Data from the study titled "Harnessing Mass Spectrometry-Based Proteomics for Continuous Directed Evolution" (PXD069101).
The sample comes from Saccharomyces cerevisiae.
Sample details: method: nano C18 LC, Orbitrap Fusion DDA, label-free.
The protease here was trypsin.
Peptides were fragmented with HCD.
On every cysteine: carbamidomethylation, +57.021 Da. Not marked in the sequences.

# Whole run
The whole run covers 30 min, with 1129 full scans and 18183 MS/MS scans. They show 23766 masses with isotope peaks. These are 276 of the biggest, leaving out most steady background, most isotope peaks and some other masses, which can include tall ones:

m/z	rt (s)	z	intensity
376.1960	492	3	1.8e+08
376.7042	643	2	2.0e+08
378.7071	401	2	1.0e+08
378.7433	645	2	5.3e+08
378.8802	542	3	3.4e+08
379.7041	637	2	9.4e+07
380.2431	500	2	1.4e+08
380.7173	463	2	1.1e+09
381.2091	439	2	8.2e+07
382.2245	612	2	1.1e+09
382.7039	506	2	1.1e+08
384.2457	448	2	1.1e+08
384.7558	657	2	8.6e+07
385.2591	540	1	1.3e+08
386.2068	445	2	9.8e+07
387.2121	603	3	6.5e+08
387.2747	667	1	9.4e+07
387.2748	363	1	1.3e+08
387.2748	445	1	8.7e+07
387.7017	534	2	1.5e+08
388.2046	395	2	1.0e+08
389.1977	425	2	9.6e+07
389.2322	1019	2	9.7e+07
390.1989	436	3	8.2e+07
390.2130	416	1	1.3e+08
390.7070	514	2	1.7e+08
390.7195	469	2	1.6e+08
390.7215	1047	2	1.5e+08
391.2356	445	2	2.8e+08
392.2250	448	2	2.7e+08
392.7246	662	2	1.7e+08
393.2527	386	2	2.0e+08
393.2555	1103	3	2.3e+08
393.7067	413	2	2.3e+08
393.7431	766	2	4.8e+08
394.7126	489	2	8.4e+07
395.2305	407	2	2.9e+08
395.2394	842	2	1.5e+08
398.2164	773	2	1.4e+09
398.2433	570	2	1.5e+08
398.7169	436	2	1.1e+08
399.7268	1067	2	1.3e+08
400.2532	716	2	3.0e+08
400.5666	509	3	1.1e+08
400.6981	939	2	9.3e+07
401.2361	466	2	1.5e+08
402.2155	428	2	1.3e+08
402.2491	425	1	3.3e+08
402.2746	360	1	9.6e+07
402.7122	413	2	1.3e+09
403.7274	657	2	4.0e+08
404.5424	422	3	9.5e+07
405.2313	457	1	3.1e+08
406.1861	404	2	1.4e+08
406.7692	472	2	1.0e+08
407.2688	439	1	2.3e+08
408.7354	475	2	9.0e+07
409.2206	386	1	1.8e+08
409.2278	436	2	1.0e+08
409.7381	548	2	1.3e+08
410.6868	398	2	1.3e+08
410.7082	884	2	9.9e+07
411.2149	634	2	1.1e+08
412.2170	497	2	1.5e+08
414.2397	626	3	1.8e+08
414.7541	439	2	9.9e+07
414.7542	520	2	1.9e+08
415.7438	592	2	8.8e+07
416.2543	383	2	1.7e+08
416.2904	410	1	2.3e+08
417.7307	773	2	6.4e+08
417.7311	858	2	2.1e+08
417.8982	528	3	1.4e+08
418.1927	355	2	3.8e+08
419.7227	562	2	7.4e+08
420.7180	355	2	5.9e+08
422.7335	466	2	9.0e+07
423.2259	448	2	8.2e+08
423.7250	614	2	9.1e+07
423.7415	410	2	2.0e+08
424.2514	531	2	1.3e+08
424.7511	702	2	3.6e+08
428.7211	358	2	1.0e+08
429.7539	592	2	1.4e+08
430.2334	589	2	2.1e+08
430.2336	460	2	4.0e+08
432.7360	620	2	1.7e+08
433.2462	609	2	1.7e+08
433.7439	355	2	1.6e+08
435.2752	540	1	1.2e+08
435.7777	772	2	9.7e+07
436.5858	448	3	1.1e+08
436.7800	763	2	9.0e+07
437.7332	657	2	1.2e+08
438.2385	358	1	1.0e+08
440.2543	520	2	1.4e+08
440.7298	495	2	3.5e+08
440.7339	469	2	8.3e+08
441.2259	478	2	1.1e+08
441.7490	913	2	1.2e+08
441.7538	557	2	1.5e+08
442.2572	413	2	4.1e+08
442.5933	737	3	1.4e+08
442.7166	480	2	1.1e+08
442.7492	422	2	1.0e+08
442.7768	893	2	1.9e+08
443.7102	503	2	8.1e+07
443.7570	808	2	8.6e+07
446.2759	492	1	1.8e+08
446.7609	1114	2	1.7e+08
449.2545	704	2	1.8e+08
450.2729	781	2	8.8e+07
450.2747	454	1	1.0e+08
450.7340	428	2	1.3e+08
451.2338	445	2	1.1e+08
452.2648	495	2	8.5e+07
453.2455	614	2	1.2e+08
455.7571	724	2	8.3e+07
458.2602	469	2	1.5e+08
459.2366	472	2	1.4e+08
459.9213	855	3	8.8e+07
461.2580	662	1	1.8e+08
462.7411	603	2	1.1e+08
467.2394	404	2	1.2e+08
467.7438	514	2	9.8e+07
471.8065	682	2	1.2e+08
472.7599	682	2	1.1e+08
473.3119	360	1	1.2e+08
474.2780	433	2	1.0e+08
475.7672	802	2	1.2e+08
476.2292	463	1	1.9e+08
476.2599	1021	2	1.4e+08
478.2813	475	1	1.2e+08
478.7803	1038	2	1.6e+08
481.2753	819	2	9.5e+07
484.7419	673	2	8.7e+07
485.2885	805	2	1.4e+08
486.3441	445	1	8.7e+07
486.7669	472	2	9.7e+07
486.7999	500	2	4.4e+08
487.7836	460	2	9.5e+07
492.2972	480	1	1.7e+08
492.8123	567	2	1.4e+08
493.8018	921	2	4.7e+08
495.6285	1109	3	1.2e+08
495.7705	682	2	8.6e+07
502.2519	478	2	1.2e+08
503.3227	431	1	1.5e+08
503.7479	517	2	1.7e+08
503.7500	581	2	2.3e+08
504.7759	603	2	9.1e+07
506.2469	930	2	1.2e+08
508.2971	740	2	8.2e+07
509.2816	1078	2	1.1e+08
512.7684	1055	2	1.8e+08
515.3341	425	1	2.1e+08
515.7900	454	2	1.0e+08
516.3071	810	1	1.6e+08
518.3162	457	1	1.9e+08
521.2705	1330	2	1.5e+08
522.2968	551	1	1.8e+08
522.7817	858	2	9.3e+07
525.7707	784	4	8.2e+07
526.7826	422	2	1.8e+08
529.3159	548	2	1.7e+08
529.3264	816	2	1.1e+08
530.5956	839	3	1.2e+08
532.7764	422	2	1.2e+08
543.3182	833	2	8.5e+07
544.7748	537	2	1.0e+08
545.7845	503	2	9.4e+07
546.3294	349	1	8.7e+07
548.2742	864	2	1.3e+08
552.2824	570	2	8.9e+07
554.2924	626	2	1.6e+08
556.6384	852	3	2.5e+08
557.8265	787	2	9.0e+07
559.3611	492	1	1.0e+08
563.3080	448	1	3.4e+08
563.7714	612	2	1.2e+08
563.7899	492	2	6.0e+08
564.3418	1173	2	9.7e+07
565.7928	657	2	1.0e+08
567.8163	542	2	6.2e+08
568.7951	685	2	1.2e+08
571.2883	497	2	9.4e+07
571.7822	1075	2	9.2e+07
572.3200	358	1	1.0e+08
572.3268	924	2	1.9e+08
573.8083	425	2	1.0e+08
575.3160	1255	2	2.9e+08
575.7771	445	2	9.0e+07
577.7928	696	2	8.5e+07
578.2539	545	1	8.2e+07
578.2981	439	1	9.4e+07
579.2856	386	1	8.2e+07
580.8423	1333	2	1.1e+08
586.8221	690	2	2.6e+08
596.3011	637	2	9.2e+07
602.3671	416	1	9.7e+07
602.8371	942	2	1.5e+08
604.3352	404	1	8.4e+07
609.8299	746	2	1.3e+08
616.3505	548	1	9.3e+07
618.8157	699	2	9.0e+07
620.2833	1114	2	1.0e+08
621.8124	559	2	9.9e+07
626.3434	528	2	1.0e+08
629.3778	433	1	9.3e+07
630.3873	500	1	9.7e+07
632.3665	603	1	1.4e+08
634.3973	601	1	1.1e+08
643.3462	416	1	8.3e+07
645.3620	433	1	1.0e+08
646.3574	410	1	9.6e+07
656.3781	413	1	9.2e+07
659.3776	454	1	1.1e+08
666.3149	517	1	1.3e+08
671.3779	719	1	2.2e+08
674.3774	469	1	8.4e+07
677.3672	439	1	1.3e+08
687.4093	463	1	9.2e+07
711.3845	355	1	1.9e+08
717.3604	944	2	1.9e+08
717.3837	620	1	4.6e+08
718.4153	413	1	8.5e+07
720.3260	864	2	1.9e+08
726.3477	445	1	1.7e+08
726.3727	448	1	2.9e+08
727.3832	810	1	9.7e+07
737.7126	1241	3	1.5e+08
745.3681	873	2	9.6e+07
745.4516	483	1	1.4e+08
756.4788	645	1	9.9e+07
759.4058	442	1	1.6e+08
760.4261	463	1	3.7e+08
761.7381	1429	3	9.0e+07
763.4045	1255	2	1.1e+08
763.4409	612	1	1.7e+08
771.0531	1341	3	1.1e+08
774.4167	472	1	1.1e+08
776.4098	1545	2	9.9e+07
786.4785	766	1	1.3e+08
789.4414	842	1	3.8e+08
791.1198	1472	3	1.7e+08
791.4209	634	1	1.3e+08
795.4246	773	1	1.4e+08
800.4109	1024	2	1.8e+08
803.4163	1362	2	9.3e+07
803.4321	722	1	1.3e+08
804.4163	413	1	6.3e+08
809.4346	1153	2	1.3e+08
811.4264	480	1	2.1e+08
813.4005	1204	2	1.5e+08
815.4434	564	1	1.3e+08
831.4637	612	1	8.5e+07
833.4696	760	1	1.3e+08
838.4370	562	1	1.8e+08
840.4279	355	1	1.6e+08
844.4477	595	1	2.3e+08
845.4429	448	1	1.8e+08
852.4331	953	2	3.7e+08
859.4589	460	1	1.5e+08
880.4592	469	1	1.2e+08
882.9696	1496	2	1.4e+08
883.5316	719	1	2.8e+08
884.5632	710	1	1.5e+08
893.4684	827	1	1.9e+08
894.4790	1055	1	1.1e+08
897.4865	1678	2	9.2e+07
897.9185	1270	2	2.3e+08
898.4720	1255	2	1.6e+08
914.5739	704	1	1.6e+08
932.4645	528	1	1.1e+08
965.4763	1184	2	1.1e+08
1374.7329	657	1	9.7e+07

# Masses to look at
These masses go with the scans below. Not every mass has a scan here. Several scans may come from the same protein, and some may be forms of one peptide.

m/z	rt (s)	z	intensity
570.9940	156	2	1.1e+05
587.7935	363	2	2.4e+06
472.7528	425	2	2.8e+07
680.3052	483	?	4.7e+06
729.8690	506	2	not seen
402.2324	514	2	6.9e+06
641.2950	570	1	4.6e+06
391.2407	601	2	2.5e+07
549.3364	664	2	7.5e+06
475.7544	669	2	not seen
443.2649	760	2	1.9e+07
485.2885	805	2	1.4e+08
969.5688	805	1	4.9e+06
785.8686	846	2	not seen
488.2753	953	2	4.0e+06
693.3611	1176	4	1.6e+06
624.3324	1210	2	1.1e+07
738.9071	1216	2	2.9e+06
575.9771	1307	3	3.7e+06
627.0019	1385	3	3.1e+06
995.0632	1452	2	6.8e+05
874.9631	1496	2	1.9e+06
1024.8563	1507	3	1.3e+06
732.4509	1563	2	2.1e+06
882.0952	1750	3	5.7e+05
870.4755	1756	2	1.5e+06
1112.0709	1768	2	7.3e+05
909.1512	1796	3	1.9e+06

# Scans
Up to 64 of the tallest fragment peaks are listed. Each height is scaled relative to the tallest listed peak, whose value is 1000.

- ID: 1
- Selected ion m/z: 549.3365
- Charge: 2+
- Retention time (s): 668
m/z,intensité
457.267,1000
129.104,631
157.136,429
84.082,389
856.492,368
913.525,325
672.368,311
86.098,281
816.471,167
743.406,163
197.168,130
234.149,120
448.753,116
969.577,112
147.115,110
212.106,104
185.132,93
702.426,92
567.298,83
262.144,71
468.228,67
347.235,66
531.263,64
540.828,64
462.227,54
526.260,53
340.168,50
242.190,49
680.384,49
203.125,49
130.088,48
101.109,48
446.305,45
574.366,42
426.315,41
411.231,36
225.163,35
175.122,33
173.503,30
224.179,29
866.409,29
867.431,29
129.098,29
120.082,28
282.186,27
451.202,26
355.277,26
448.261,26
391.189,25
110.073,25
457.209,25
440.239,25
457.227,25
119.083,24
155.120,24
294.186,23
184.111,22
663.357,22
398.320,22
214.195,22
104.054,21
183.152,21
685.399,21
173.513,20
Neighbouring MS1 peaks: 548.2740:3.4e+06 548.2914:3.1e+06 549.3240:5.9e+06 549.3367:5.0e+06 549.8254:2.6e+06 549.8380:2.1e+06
Suggested sequence: KILAPLAEDK
Probability: 99%
Peak identities: y(1)-H2O = 129.104, imm(K-NH3) = 84.082, y(8) = 856.492, y(6) = 672.368, imm(L/I) = 86.098, y(7) = 743.406, y(9) = 969.577, y(1) = 147.115, y(2) = 262.144, prec-NH3 2+ = 540.828, y(4) = 462.227, internal-PLAED = 526.260, b(2) = 242.190, y(1)-NH3 = 130.088, a(1) = 101.109, b(4) = 426.315, internal-PLAE = 411.231, b(2)-NH3 = 225.163, b(2)-H2O = 224.179, internal-LAP = 282.186, b(3) = 355.277, y(3) = 391.189, a(4) = 398.320, a(2) = 214.195

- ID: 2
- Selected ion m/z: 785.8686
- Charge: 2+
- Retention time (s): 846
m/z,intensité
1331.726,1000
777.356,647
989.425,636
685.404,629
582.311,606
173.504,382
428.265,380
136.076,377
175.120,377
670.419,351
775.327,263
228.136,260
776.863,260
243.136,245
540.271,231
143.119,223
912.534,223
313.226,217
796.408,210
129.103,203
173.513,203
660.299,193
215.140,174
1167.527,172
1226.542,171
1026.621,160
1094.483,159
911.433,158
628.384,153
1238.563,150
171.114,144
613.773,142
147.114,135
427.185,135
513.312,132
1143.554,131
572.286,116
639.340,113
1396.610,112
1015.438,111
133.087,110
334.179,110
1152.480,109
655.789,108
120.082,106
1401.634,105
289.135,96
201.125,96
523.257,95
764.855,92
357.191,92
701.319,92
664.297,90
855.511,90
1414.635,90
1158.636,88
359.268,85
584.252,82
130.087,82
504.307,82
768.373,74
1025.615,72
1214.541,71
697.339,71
Suggested sequence: RAESTDDVDYIMR
Probability: 99%
Peak identities: prec-NH3 2+ = 777.356, b(9) = 989.425, y(4) = 582.311, imm(Y) = 136.076, y(1) = 175.120, b(7) = 775.327, prec-H2O 2+ = 776.863, y(6) = 796.408, b(6) = 660.299, y(7) = 911.433, b(12) = 1396.610, b(10) = 1152.480, y(2)-NH3 = 289.135, b(3) = 357.191, y(12) = 1414.635, y(10) = 1214.541, y(5) = 697.339

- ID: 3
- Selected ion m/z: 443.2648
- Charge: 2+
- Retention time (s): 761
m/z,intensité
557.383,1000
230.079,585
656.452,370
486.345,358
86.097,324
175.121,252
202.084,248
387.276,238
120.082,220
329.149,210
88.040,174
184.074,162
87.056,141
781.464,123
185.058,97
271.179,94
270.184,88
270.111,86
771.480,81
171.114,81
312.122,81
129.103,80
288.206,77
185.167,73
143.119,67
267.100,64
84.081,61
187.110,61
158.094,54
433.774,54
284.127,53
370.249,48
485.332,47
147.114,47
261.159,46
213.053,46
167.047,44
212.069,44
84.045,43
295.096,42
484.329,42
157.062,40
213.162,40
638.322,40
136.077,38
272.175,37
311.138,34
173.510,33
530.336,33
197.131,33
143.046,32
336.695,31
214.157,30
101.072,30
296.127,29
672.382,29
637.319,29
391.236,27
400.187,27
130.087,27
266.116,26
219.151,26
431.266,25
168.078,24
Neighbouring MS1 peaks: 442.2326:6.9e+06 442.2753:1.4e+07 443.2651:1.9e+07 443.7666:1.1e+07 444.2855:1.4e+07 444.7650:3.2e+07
Suggested sequence: NDVAVVLR
Probability: 99%
Peak identities: y(5) = 557.383, b(2) = 230.079, y(6) = 656.452, y(4) = 486.345, imm(L/I) = 86.097, y(1) = 175.121, a(2) = 202.084, y(3) = 387.276, b(3) = 329.149, imm(D) = 88.040, a(1) = 87.056, y(2)-NH3 = 271.179, internal-VAV = 270.184, y(7) = 771.480, internal-VA = 171.114, b(3)-NH3 = 312.122, y(2) = 288.206, internal-VL-CO = 185.167, internal-VA-CO = 143.119, y(1)-NH3 = 158.094, y(3)-NH3 = 370.249, b(2)-NH3 = 213.053, b(2)-H2O = 212.069, internal-VL = 213.162, b(3)-H2O = 311.138, b(4) = 400.187

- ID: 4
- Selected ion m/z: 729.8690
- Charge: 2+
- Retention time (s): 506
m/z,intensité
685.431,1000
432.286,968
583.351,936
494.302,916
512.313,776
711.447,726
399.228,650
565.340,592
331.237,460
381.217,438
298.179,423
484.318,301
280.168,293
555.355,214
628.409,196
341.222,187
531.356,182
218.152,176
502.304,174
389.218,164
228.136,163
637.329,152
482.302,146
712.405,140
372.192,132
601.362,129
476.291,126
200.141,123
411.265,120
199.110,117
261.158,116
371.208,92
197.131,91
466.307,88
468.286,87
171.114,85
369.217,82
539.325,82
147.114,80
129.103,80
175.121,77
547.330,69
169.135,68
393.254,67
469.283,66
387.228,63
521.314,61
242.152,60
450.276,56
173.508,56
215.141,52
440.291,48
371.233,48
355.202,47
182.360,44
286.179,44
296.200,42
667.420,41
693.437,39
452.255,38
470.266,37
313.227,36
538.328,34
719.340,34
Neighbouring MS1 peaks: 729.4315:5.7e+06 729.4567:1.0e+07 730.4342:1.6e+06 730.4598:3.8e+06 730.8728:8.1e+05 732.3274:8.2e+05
Suggested sequence: NAPSGTLVGDKEDR
Probability: 55%
Peak identities: y(12) 2+ = 637.329, y(1) = 175.121, y(6) = 719.340

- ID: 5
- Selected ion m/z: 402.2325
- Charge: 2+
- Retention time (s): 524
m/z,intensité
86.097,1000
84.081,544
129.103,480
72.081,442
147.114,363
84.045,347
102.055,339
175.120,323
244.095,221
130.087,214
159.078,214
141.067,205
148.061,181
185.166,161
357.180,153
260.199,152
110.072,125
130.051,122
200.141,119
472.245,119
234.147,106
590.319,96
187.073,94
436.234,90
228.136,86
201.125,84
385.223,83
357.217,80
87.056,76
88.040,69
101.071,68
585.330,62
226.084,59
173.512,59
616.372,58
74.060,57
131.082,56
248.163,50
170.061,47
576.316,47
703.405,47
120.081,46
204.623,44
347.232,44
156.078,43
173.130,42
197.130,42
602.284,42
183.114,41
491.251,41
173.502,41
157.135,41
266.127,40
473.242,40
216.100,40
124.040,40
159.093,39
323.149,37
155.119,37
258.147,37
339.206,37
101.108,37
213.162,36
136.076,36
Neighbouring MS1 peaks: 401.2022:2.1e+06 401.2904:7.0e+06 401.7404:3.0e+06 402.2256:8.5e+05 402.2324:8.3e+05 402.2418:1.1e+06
Suggested sequence: not identified

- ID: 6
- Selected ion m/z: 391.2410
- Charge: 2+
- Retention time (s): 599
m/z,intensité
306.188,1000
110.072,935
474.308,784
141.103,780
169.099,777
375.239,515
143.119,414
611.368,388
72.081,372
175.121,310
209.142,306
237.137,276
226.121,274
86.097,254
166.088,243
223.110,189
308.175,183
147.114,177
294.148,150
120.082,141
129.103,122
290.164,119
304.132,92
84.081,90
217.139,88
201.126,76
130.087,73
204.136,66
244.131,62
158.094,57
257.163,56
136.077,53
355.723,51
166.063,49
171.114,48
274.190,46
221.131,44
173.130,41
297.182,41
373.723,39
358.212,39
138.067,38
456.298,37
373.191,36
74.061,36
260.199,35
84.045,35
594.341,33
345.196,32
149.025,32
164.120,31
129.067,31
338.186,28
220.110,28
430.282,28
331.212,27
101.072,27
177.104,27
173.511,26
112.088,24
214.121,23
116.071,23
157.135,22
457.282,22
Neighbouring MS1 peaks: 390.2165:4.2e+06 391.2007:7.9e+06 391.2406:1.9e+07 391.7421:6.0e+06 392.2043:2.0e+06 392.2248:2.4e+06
Suggested sequence: AVHVTVR
Probability: 99%
Peak identities: y(5) 2+ = 306.188, imm(H) = 110.072, y(4) = 474.308, y(3) = 375.239, a(2) = 143.119, y(5) = 611.368, imm(V) = 72.081, y(1) = 175.121, internal-VH-CO = 209.142, internal-VH = 237.137, b(3) = 308.175, b(3)-H2O = 290.164, internal-VT = 201.126, y(1)-NH3 = 158.094, y(2)-NH3 = 257.163, y(6) 2+ = 355.723, b(2) = 171.114, y(2) = 274.190, internal-VT-CO = 173.130, y(5)-H2O 2+ = 297.182, y(3)-NH3 = 358.212, y(4)-H2O = 456.298, imm(T) = 74.061, y(5)-NH3 = 594.341, internal-HVT = 338.186, imm(R-NH3) = 112.088, y(4)-NH3 = 457.282

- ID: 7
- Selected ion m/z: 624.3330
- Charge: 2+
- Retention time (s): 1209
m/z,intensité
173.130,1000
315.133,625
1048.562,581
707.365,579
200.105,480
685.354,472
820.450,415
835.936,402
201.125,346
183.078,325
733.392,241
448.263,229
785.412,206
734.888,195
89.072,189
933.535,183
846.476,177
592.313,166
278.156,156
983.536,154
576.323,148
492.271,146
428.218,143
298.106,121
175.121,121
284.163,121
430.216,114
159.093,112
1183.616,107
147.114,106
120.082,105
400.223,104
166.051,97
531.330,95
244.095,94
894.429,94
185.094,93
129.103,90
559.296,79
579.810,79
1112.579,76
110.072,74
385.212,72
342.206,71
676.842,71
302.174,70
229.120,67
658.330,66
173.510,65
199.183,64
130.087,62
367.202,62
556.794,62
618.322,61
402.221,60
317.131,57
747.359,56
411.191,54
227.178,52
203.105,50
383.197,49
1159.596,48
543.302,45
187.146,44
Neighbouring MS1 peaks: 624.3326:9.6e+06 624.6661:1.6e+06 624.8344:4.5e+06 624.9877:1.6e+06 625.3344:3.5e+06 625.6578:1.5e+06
Suggested sequence: AQDLIMQGIMK
Probability: 99%
Peak identities: b(3) = 315.133, y(9) = 1048.562, y(6) = 707.365, b(2) = 200.105, y(7) = 820.450, internal-DL-CO = 201.125, b(2)-NH3 = 183.078, y(4) = 448.263, y(8) = 933.535, y(2) = 278.156, y(5) = 576.323, b(4) = 428.218, b(3)-NH3 = 298.106, internal-IMQG = 430.216, y(1) = 147.114, a(4) = 400.223, internal-QD = 244.095, y(1)-H2O = 129.103, y(5)-NH3 = 559.296, y(10)-H2O 2+ = 579.810, internal-DLI = 342.206, internal-DL = 229.120, internal-LI-CO = 199.183, y(1)-NH3 = 130.087, internal-MQG = 317.131, b(4)-NH3 = 411.191, internal-LI = 227.178, y(10)-NH3 = 1159.596

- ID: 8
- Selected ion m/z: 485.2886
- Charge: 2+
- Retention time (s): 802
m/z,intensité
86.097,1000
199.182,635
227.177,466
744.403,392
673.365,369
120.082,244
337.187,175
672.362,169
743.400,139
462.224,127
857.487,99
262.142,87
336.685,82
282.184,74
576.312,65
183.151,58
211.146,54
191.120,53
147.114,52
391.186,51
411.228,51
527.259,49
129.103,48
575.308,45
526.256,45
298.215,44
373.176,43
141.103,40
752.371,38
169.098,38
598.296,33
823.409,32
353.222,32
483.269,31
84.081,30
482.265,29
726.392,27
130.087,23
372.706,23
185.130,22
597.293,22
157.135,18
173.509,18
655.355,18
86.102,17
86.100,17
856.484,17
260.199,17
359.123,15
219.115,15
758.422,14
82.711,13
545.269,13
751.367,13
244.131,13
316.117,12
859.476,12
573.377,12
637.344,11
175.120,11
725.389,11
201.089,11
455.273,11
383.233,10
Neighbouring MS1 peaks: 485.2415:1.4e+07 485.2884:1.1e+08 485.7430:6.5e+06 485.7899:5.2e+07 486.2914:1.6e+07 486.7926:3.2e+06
Against scan 1, the neutral mass is about 128.10 Da lighter. The peaks in common include that scan's y(1), y(2), y(3), y(4), y(6), y(7) and y(8). Moved by the same mass: that scan's b(3) to 227.177 (b(2) here), b(4) to 298.215 (b(3) here).
Suggested sequence: ILAPLAEDK
Probability: 99%
Peak identities: imm(L/I) = 86.097, a(2) = 199.182, b(2) = 227.177, y(6) = 672.362, y(7) = 743.400, y(4) = 462.224, y(2) = 262.142, y(6) 2+ = 336.685, internal-LAP = 282.184, internal-PL-CO = 183.151, internal-PL = 211.146, y(1) = 147.114, y(3) = 391.186, internal-PLAE = 411.228, y(1)-H2O = 129.103, y(5) = 575.308, internal-PLAED = 526.256, b(3) = 298.215, y(3)-H2O = 373.176, internal-AP-CO = 141.103, internal-AP = 169.098, internal-APLA = 353.222, imm(K-NH3) = 84.081, y(1)-NH3 = 130.087, internal-LA = 185.130, internal-LA-CO = 157.135, y(8) = 856.484, y(2)-H2O = 244.131, internal-AED = 316.117, y(7)-H2O = 725.389, internal-AE = 201.089

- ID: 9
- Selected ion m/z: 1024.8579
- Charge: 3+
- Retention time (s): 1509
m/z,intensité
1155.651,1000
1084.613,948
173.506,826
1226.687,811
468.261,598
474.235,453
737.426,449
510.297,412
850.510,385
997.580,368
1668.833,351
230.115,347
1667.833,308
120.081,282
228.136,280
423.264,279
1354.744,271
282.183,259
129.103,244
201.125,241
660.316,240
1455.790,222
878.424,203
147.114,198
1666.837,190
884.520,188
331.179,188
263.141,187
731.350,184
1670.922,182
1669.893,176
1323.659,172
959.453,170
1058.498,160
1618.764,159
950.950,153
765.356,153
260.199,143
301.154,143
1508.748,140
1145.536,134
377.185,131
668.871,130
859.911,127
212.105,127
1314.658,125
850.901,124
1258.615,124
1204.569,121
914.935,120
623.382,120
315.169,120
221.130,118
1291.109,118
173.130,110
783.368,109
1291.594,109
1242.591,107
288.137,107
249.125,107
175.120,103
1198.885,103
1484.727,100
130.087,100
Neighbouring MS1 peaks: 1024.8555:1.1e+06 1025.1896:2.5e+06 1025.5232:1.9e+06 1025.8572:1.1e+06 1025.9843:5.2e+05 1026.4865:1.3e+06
Suggested sequence: LSVQNYSEHSLGSGSATQAASFINLSYIK
Probability: 99%
Peak identities: y(10) = 1155.651, y(9) = 1084.613, y(11) = 1226.687, y(6) = 737.426, y(4) = 510.297, y(7) = 850.510, y(8) = 997.580, internal-TQ = 230.115, imm(F) = 120.081, internal-VQ = 228.136, y(3) = 423.264, y(12) = 1354.744, b(3)-H2O = 282.183, y(1)-H2O = 129.103, b(2) = 201.125, y(13) = 1455.790, y(1) = 147.114, b(19) 2+ = 959.453, b(9) = 1058.498, b(19)-NH3 2+ = 950.950, b(15)-NH3 2+ = 765.356, y(2) = 260.199, internal-ATQ = 301.154, b(10) = 1145.536, internal-AASF = 377.185, y(12)-H2O 2+ = 668.871, b(17) 2+ = 859.911, internal-TQ-H2O = 212.105, b(17)-H2O 2+ = 850.901, b(11) = 1258.615, b(18)-H2O 2+ = 914.935, y(5) = 623.382, internal-SVQ = 315.169, a(2) = 173.130, y(1)-NH3 = 130.087

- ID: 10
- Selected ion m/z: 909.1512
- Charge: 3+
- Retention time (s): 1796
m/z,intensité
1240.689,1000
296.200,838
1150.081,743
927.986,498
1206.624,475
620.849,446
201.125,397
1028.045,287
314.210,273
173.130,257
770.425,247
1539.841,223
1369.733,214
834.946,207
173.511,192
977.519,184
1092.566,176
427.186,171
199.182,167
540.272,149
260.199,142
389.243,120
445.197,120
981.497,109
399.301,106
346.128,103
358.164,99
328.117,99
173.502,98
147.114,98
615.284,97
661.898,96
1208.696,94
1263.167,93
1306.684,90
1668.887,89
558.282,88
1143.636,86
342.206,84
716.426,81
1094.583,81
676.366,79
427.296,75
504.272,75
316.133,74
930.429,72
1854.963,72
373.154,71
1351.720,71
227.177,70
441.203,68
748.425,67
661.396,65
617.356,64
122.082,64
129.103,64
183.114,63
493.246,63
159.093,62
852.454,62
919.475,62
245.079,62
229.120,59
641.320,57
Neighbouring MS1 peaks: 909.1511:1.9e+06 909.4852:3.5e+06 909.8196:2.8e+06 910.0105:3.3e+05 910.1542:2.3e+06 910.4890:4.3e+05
Suggested sequence: LSIIDETVWEGIEPPSKDVLDELK
Probability: 99%
Peak identities: y(11) = 1240.689, b(3)-H2O = 296.200, y(20) 2+ = 1150.081, y(16) 2+ = 927.986, y(21) 2+ = 1206.624, y(11) 2+ = 620.849, b(2) = 201.125, y(18) 2+ = 1028.045, b(3) = 314.210, a(2) = 173.130, y(14) 2+ = 770.425, y(14) = 1539.841, y(12) = 1369.733, y(15) 2+ = 834.946, y(17) 2+ = 977.519, y(19) 2+ = 1092.566, internal-II-CO = 199.182, y(2) = 260.199, y(3) = 389.243, internal-DETV = 445.197, a(4) = 399.301, internal-DET = 346.128, internal-IDE = 358.164, internal-DET-H2O = 328.117, y(1) = 147.114, y(22) 2+ = 1263.167, y(23) 2+ = 1306.684, y(15) = 1668.887, y(10) = 1143.636, internal-IID = 342.206, y(6) = 716.426, y(12)-H2O 2+ = 676.366, b(4) = 427.296, y(4) = 504.272, internal-WE = 316.133, y(16) = 1854.963, internal-WEG = 373.154, y(12)-H2O = 1351.720, internal-II = 227.177, y(5) = 617.356, y(1)-H2O = 129.103, b(2)-H2O = 183.114, imm(W) = 159.093, y(16)-NH3 2+ = 919.475, internal-DE = 245.079, internal-ID = 229.120

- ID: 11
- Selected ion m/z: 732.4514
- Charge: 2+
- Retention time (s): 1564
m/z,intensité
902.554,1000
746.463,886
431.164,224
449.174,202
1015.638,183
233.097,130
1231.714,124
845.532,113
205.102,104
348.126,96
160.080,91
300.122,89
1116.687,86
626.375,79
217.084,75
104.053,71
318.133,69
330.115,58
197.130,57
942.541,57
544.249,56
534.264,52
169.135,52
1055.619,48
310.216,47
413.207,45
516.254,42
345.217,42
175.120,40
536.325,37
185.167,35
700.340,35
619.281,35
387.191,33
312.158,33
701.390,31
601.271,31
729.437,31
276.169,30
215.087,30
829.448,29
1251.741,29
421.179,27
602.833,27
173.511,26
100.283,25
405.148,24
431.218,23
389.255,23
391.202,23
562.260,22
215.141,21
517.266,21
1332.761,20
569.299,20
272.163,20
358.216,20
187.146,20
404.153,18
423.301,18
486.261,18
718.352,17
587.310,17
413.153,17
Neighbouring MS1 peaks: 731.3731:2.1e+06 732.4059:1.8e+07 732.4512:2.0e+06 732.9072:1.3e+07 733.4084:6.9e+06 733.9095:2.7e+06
Suggested sequence: LVPVLLQAIGDPTK
Probability: 90%
Peak identities: y(12) 2+ = 626.375, y(9) = 942.541, y(10) = 1055.619, b(3) = 310.216, y(3) = 345.217, a(2) = 185.167, y(7) = 701.390, y(8) = 829.448, y(12) = 1251.741, y(5) = 517.266

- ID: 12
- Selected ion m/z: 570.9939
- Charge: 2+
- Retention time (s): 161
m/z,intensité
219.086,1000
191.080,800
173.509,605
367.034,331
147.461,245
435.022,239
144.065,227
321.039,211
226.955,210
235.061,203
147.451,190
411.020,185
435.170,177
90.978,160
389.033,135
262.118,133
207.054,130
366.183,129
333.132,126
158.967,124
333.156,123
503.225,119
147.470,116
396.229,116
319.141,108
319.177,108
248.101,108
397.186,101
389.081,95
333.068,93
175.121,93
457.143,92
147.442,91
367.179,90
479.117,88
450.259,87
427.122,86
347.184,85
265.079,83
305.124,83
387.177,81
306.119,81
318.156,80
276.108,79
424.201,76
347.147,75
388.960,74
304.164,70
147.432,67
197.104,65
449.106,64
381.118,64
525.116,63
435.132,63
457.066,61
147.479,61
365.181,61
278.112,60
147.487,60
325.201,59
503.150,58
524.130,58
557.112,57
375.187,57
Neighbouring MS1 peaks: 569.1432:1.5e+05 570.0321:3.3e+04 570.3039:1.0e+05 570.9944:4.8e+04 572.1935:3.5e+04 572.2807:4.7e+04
Suggested sequence: unidentified

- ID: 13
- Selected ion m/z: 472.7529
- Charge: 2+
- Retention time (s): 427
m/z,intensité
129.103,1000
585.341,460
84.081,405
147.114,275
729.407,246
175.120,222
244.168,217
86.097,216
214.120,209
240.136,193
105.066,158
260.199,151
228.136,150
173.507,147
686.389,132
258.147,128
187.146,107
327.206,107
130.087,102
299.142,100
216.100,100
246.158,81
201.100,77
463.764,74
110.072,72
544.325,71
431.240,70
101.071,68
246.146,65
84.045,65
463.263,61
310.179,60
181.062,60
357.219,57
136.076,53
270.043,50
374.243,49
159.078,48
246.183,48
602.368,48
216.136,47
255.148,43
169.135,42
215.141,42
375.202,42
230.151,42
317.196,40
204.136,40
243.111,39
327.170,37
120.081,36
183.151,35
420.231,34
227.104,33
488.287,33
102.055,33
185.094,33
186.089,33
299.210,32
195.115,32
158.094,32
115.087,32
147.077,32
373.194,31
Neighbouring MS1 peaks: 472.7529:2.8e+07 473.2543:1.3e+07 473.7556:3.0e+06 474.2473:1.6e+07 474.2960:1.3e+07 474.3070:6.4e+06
Suggested sequence: SQGQINAAR
Probability: 99%
Peak identities: y(7) = 729.407, y(1) = 175.120, imm(L/I) = 86.097, b(2) = 216.100, y(2) = 246.158, y(5) = 544.325, y(4) = 431.240, imm(Q) = 101.071, imm(Q-NH3) = 84.045, y(3) = 317.196, y(1)-NH3 = 158.094

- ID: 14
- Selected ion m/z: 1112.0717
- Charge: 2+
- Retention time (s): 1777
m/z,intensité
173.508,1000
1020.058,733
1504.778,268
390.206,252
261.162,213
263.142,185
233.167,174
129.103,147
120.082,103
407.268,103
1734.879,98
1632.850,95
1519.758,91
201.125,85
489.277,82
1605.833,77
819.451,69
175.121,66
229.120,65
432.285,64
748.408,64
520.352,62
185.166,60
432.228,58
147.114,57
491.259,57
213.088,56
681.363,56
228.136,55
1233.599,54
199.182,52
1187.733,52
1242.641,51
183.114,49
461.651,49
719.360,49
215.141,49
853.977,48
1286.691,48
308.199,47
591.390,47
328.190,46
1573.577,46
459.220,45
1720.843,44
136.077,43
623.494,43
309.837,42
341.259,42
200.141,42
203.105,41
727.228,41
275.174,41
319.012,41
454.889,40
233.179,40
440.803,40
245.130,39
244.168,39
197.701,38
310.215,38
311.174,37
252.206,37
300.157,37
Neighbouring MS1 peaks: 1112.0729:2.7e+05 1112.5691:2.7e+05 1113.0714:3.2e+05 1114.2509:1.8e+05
Suggested sequence: none found

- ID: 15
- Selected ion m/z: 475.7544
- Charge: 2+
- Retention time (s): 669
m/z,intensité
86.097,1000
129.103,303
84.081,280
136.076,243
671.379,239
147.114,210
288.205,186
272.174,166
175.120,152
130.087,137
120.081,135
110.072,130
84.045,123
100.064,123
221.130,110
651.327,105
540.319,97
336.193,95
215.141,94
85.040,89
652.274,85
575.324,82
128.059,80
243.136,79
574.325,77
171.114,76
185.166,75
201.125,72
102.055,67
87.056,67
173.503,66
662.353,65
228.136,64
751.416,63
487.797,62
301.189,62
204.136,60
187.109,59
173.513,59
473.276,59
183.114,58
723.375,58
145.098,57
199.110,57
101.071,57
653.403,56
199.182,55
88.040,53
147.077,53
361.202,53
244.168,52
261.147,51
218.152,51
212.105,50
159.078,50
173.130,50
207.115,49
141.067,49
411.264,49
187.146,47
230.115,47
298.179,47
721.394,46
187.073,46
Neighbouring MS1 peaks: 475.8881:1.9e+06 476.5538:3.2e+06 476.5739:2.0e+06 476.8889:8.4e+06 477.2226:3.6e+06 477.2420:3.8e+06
Suggested sequence: LNYALNDK
Probability: 55%
Peak identities: imm(L/I) = 86.097, y(1)-H2O = 129.103, imm(K-NH3) = 84.081, imm(Y) = 136.076, y(1) = 147.114, y(1)-NH3 = 130.087, b(5) = 575.324, imm(N) = 87.056, b(2) = 228.136, y(6) = 723.375, imm(D) = 88.040

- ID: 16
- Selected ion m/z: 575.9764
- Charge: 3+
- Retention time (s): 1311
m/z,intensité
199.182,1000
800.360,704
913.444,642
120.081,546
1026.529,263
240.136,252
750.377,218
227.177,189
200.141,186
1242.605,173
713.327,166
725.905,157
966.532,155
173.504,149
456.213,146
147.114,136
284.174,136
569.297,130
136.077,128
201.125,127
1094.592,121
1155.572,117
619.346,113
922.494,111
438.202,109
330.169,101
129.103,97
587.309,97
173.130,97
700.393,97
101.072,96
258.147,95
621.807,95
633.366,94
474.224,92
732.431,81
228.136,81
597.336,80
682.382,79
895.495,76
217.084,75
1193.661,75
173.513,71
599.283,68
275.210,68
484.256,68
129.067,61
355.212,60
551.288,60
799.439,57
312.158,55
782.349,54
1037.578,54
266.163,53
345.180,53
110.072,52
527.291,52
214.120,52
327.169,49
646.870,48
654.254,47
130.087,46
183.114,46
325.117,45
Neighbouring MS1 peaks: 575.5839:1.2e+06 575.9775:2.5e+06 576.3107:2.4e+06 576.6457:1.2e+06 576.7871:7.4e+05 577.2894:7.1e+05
Suggested sequence: LIGSLSEILSNDEAHK
Probability: 99%
Peak identities: a(2) = 199.182, y(7) = 800.360, y(8) = 913.444, y(9) = 1026.529, internal-IGS-H2O = 240.136, y(14) 2+ = 750.377, b(2) = 227.177, y(11) = 1242.605, y(6) = 713.327, y(1) = 147.114, y(2) = 284.174, internal-SL = 201.125, y(10) = 1155.572, internal-LSE = 330.169, y(1)-H2O = 129.103, internal-SL-CO = 173.130, b(7) = 700.393, internal-IGS = 258.147, y(11) 2+ = 621.807, b(7)-H2O = 682.382, internal-SE = 217.084, y(5) = 599.283, y(4) = 484.256, y(3) = 355.212, internal-LSE-H2O = 312.158, y(7)-H2O = 782.349, y(2)-H2O = 266.163, internal-GSLS = 345.180, imm(H) = 110.072, y(1)-NH3 = 130.087, internal-SL-H2O = 183.114

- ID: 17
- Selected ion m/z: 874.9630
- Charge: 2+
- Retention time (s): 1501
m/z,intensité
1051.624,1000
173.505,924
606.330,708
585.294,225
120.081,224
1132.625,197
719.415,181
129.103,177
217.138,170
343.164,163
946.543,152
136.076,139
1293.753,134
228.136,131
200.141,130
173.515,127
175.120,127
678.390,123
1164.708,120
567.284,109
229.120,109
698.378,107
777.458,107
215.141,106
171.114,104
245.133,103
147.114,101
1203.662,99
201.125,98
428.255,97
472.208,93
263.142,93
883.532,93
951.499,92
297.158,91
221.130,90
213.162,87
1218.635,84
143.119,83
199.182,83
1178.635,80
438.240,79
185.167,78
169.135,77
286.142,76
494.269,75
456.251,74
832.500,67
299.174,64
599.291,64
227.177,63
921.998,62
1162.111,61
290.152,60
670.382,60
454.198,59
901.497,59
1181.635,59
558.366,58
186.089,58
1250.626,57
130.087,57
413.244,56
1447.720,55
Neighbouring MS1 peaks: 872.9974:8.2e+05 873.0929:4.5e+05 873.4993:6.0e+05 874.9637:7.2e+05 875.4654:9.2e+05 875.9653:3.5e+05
Suggested sequence: IMETAAWNIIPAQYK
Probability: 99%
Peak identities: y(5) = 606.330, y(9) = 1132.625, y(6) = 719.415, y(1)-H2O = 129.103, a(2) = 217.138, y(8) = 946.543, imm(Y) = 136.076, b(2) = 245.133, y(1) = 147.114, y(10) = 1203.662, internal-PAQ = 297.158, y(3) = 438.240, y(7) = 832.500, b(6)-H2O = 599.291, y(1)-NH3 = 130.087

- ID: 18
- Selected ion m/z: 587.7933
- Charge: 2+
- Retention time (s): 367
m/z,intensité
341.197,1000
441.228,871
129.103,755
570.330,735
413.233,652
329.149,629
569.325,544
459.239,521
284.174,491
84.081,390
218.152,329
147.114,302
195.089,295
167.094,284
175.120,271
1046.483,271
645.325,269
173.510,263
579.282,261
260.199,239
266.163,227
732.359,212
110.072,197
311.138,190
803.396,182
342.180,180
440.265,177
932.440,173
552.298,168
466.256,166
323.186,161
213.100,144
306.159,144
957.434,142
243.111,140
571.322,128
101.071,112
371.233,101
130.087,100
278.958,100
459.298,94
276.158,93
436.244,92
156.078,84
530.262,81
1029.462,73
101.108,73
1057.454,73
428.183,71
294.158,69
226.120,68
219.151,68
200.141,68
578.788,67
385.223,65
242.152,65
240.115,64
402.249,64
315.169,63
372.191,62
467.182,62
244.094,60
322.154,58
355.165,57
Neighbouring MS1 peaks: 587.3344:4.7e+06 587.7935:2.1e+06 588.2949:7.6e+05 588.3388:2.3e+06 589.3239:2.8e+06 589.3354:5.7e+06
Suggested sequence: KNEASPNTDAK
Probability: 99%
Peak identities: y(1)-H2O = 129.103, imm(K-NH3) = 84.081, y(2) = 218.152, y(1) = 147.114, y(10) = 1046.483, y(6) = 645.325, prec-NH3 2+ = 579.282, y(7) = 732.359, y(8) = 803.396, y(9) = 932.440, b(9) = 957.434, y(1)-NH3 = 130.087, b(5) = 530.262, y(10)-NH3 = 1029.462, a(1) = 101.108, b(2)-NH3 = 226.120, y(2)-H2O = 200.141, prec-H2O 2+ = 578.788, y(3)-H2O = 315.169, b(3) = 372.191, b(3)-NH3 = 355.165

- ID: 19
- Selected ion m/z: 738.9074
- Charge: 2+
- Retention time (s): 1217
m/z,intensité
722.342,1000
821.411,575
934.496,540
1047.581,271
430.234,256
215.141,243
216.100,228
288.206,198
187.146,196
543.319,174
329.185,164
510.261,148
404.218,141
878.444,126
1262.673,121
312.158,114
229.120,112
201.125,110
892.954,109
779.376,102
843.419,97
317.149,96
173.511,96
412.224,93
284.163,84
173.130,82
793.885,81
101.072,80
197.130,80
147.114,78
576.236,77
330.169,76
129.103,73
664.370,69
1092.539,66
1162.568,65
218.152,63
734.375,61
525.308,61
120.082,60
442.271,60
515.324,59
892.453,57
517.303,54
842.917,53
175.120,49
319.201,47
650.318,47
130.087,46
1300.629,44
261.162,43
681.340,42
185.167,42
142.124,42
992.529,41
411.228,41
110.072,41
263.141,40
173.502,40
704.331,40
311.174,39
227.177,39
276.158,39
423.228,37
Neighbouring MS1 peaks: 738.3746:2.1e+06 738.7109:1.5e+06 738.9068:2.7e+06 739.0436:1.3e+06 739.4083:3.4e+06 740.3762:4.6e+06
Suggested sequence: ITSQLIVPDSFEK
Probability: 99%
Peak identities: y(6) = 722.342, y(7) = 821.411, y(8) = 934.496, y(9) = 1047.581, b(4) = 430.234, b(2) = 215.141, internal-SQ = 216.100, a(2) = 187.146, b(5) = 543.319, internal-SQL = 329.185, y(4) = 510.261, y(11) = 1262.673, internal-VPD = 312.158, internal-TSQ = 317.149, b(4)-H2O = 412.224, b(3)-H2O = 284.163, imm(Q) = 101.072, b(2)-H2O = 197.130, y(1) = 147.114, internal-PDSFE = 576.236, y(1)-H2O = 129.103, b(5)-H2O = 525.308, imm(F) = 120.082, internal-SQLI = 442.271, a(5) = 515.324, y(1)-NH3 = 130.087, y(6)-H2O = 704.331, internal-SQL-H2O = 311.174, internal-LI = 227.177, y(2) = 276.158, y(3) = 423.228

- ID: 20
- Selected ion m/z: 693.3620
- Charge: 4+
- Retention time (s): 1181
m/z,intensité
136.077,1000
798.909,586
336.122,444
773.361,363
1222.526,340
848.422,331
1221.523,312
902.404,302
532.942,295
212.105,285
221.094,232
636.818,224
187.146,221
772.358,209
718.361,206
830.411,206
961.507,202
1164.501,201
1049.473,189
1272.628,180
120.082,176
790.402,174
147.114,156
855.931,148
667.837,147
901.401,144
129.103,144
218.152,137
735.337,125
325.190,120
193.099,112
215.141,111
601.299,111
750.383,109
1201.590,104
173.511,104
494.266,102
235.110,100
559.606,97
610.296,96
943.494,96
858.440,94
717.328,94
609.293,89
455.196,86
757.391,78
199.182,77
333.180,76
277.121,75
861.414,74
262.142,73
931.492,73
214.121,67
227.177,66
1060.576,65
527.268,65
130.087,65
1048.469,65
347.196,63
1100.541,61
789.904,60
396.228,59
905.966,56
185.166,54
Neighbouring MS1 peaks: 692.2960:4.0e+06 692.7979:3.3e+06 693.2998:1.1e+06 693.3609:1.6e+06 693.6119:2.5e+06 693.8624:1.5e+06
Suggested sequence: EDNKFTILVNPNIATNQTSHSLADK
Probability: 99%
Peak identities: y(15) 2+ = 798.909, b(7) = 848.422, y(15) 3+ = 532.942, y(12) 2+ = 636.818, b(7)-H2O = 830.411, b(8) = 961.507, y(12) = 1272.628, imm(F) = 120.082, y(15)-NH3 2+ = 790.402, y(1) = 147.114, y(16) 2+ = 855.931, y(1)-H2O = 129.103, b(6) = 735.337, internal-PNI = 325.190, y(11) 2+ = 601.299, y(14) 2+ = 750.383, y(11) = 1201.590, b(4)-H2O 2+ = 235.110, b(8)-H2O = 943.494, y(8) = 858.440, b(6)-H2O = 717.328, y(7) = 757.391, y(3) = 333.180, y(2) = 262.142, b(9) = 1060.576, y(1)-NH3 = 130.087, y(10) = 1100.541, y(15)-H2O 2+ = 789.904, internal-PNIA = 396.228

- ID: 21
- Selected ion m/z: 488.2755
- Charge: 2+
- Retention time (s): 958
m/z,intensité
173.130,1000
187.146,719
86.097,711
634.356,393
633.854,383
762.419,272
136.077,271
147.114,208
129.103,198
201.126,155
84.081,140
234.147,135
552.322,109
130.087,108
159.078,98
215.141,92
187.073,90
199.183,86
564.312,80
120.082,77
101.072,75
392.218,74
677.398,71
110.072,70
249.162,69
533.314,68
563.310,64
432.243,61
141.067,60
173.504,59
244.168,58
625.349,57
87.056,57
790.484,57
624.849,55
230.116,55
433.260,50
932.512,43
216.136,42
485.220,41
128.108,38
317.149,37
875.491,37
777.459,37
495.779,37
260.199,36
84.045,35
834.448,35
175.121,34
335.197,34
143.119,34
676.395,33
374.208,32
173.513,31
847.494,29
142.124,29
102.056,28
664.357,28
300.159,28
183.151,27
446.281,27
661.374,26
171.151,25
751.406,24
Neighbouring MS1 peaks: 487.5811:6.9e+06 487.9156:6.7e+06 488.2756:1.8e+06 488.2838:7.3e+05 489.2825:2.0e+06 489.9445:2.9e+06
Suggested sequence: GELLSSLEK
Probability: 98%
Peak identities: imm(L/I) = 86.097, y(1) = 147.114, y(1)-H2O = 129.103, imm(K-NH3) = 84.081, y(1)-NH3 = 130.087, a(2) = 159.078, b(2) = 187.073, y(5) = 563.310, imm(E-H2O) = 84.045, y(6) = 676.395, imm(E) = 102.056, b(3) = 300.159

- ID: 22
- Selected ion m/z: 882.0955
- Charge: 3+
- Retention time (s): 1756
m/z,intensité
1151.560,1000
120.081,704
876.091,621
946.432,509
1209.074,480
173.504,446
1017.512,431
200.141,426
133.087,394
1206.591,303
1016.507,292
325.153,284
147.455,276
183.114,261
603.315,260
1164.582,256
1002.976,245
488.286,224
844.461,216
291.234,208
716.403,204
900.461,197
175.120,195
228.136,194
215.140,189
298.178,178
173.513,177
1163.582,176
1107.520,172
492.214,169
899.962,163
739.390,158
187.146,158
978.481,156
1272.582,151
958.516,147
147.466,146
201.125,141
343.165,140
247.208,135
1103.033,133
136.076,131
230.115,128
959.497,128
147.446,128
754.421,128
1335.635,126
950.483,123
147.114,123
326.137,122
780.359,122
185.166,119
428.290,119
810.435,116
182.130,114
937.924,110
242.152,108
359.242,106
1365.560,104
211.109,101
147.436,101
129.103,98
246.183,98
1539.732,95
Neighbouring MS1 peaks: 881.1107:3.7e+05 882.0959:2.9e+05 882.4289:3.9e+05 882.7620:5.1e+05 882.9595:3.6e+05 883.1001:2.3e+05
Suggested sequence: QVDPSLLGFQGSTEFGDQLDEALR with a sodium ion in place of a proton (+21.982 Da) (unlocalised)
Probability: 90%
Peak identities: y(21) 2+ = 1151.560, imm(F) = 120.081, prec-H2O 3+ = 876.091, y(17) 2+ = 946.432, y(22) 2+ = 1209.074, a(2) = 200.141, y(9) = 1016.507, b(3)-H2O = 325.153, internal-SL-H2O = 183.114, y(5) = 603.315, y(18) 2+ = 1002.976, y(4) = 488.286, y(7) = 844.461, y(6) = 716.403, y(1) = 175.120, b(2) = 228.136, internal-PSL = 298.178, y(10) = 1163.582, internal-SL = 201.125, b(3) = 343.165, y(20) 2+ = 1103.033, b(3)-NH3 = 326.137, y(14) 2+ = 780.359, b(8) = 810.435, y(17)-NH3 2+ = 937.924, internal-QL = 242.152, y(3) = 359.242, b(2)-NH3 = 211.109

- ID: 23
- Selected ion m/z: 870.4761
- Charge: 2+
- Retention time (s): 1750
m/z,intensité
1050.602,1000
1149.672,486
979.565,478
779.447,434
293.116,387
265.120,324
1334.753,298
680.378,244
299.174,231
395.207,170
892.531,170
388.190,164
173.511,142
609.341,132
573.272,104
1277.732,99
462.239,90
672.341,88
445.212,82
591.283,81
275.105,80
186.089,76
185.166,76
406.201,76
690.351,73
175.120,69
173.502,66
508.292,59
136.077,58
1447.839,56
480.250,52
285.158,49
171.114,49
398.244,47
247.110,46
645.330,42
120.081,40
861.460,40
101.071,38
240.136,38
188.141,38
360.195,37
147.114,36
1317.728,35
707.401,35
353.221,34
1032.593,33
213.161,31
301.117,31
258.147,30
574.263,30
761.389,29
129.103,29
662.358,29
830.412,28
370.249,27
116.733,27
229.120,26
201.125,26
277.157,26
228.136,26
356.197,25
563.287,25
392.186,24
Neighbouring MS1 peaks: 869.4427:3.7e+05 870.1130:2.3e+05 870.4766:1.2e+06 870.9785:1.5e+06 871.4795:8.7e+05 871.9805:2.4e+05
Suggested sequence: EYLGQVASIVATIGYR
Probability: 99%
Peak identities: y(10) = 1050.602, y(11) = 1149.672, y(9) = 979.565, y(7) = 779.447, b(2) = 293.116, a(2) = 265.120, y(13) = 1334.753, y(6) = 680.378, internal-LGQ = 299.174, y(3) = 395.207, y(8) = 892.531, b(3)-H2O = 388.190, y(5) = 609.341, b(5)-H2O = 573.272, y(12) = 1277.732, internal-YLGQ = 462.239, b(6)-H2O = 672.341, b(4)-H2O = 445.212, b(5) = 591.283, b(2)-H2O = 275.105, internal-GQ = 186.089, internal-IV-CO = 185.166, b(3) = 406.201, b(6) = 690.351, y(1) = 175.120, y(4) = 508.292, imm(Y) = 136.077, y(14) = 1447.839, internal-GQV = 285.158, internal-LG = 171.114, internal-LGQV = 398.244, imm(Q) = 101.071, internal-VAS-H2O = 240.136, y(13)-NH3 = 1317.728, y(10)-H2O = 1032.593, internal-IV = 213.161, internal-VAS = 258.147, b(7) = 761.389, a(6) = 662.358, b(8)-H2O = 830.412, internal-SI = 201.125, internal-YL = 277.157, internal-QV = 228.136, internal-GQVA = 356.197, a(5) = 563.287

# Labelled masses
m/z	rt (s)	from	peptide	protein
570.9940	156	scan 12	unknown	-
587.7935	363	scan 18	KNEASPNTDAK	PFK1
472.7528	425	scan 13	SQGQINAAR	MBF1
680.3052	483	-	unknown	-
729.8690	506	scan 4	NAPSGTLVGDKEDR (uncertain)	KES1, if the peptide is right
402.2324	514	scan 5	unknown	-
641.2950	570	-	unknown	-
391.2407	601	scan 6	AVHVTVR	RPL11A (or a close relative)
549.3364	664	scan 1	KILAPLAEDK	HOM2
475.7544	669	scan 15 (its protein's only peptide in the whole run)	LNYALNDK (uncertain)	VPS27, if the peptide is right (rests on one peptide)
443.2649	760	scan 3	NDVAVVLR	SUI2
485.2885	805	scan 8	ILAPLAEDK	HOM2
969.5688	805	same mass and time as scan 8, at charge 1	ILAPLAEDK	HOM2
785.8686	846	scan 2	RAESTDDVDYIMR	CPA2
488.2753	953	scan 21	GELLSSLEK	YKL033W-A
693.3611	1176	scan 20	EDNKFTILVNPNIATNQTSHSLADK	CPA2
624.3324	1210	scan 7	AQDLIMQGIMK	NPT1
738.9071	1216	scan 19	ITSQLIVPDSFEK	DBP5
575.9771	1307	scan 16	LIGSLSEILSNDEAHK	GCN1
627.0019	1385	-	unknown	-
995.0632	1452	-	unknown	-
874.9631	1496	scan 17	IMETAAWNIIPAQYK	a variant or close relative of NIP1
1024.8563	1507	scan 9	LSVQNYSEHSLGSGSATQAASFINLSYIK	LEU9
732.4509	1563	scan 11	LVPVLLQAIGDPTK	GCN1
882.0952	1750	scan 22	QVDPSLLGFQGSTEFGDQLDEALR and a sodium ion in place of a proton (+21.982 Da), position not fixed by the fragments	CPA2
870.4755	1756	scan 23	EYLGQVASIVATIGYR	CPA2
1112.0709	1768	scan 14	unknown	-
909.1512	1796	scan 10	LSIIDETVWEGIEPPSKDVLDELK	SUI2

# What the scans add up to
- Scans 1 and 8: 2 peptides of Aspartate-semialdehyde dehydrogenase (HOM2, P13663). These scans cover residues 221-230 of its 365 residues.
- Scans 2, 20, 22 and 23: 4 peptides of Carbamoyl phosphate synthase arginine-specific large chain (CPA2, P03965). These scans cover residues 60-84, 418-441, 978-993 and 1048-1060 of its 1118 residues.
- Scans 3 and 10: 2 peptides of Eukaryotic translation initiation factor 2 subunit alpha (SUI2, P20459). These scans cover residues 68-75 and 147-170 of its 304 residues.
- Scans 11 and 16: 2 peptides of eIF-2-alpha kinase activator GCN1 (GCN1, P33892). These scans cover residues 1527-1540 and 2397-2412 of its 2672 residues.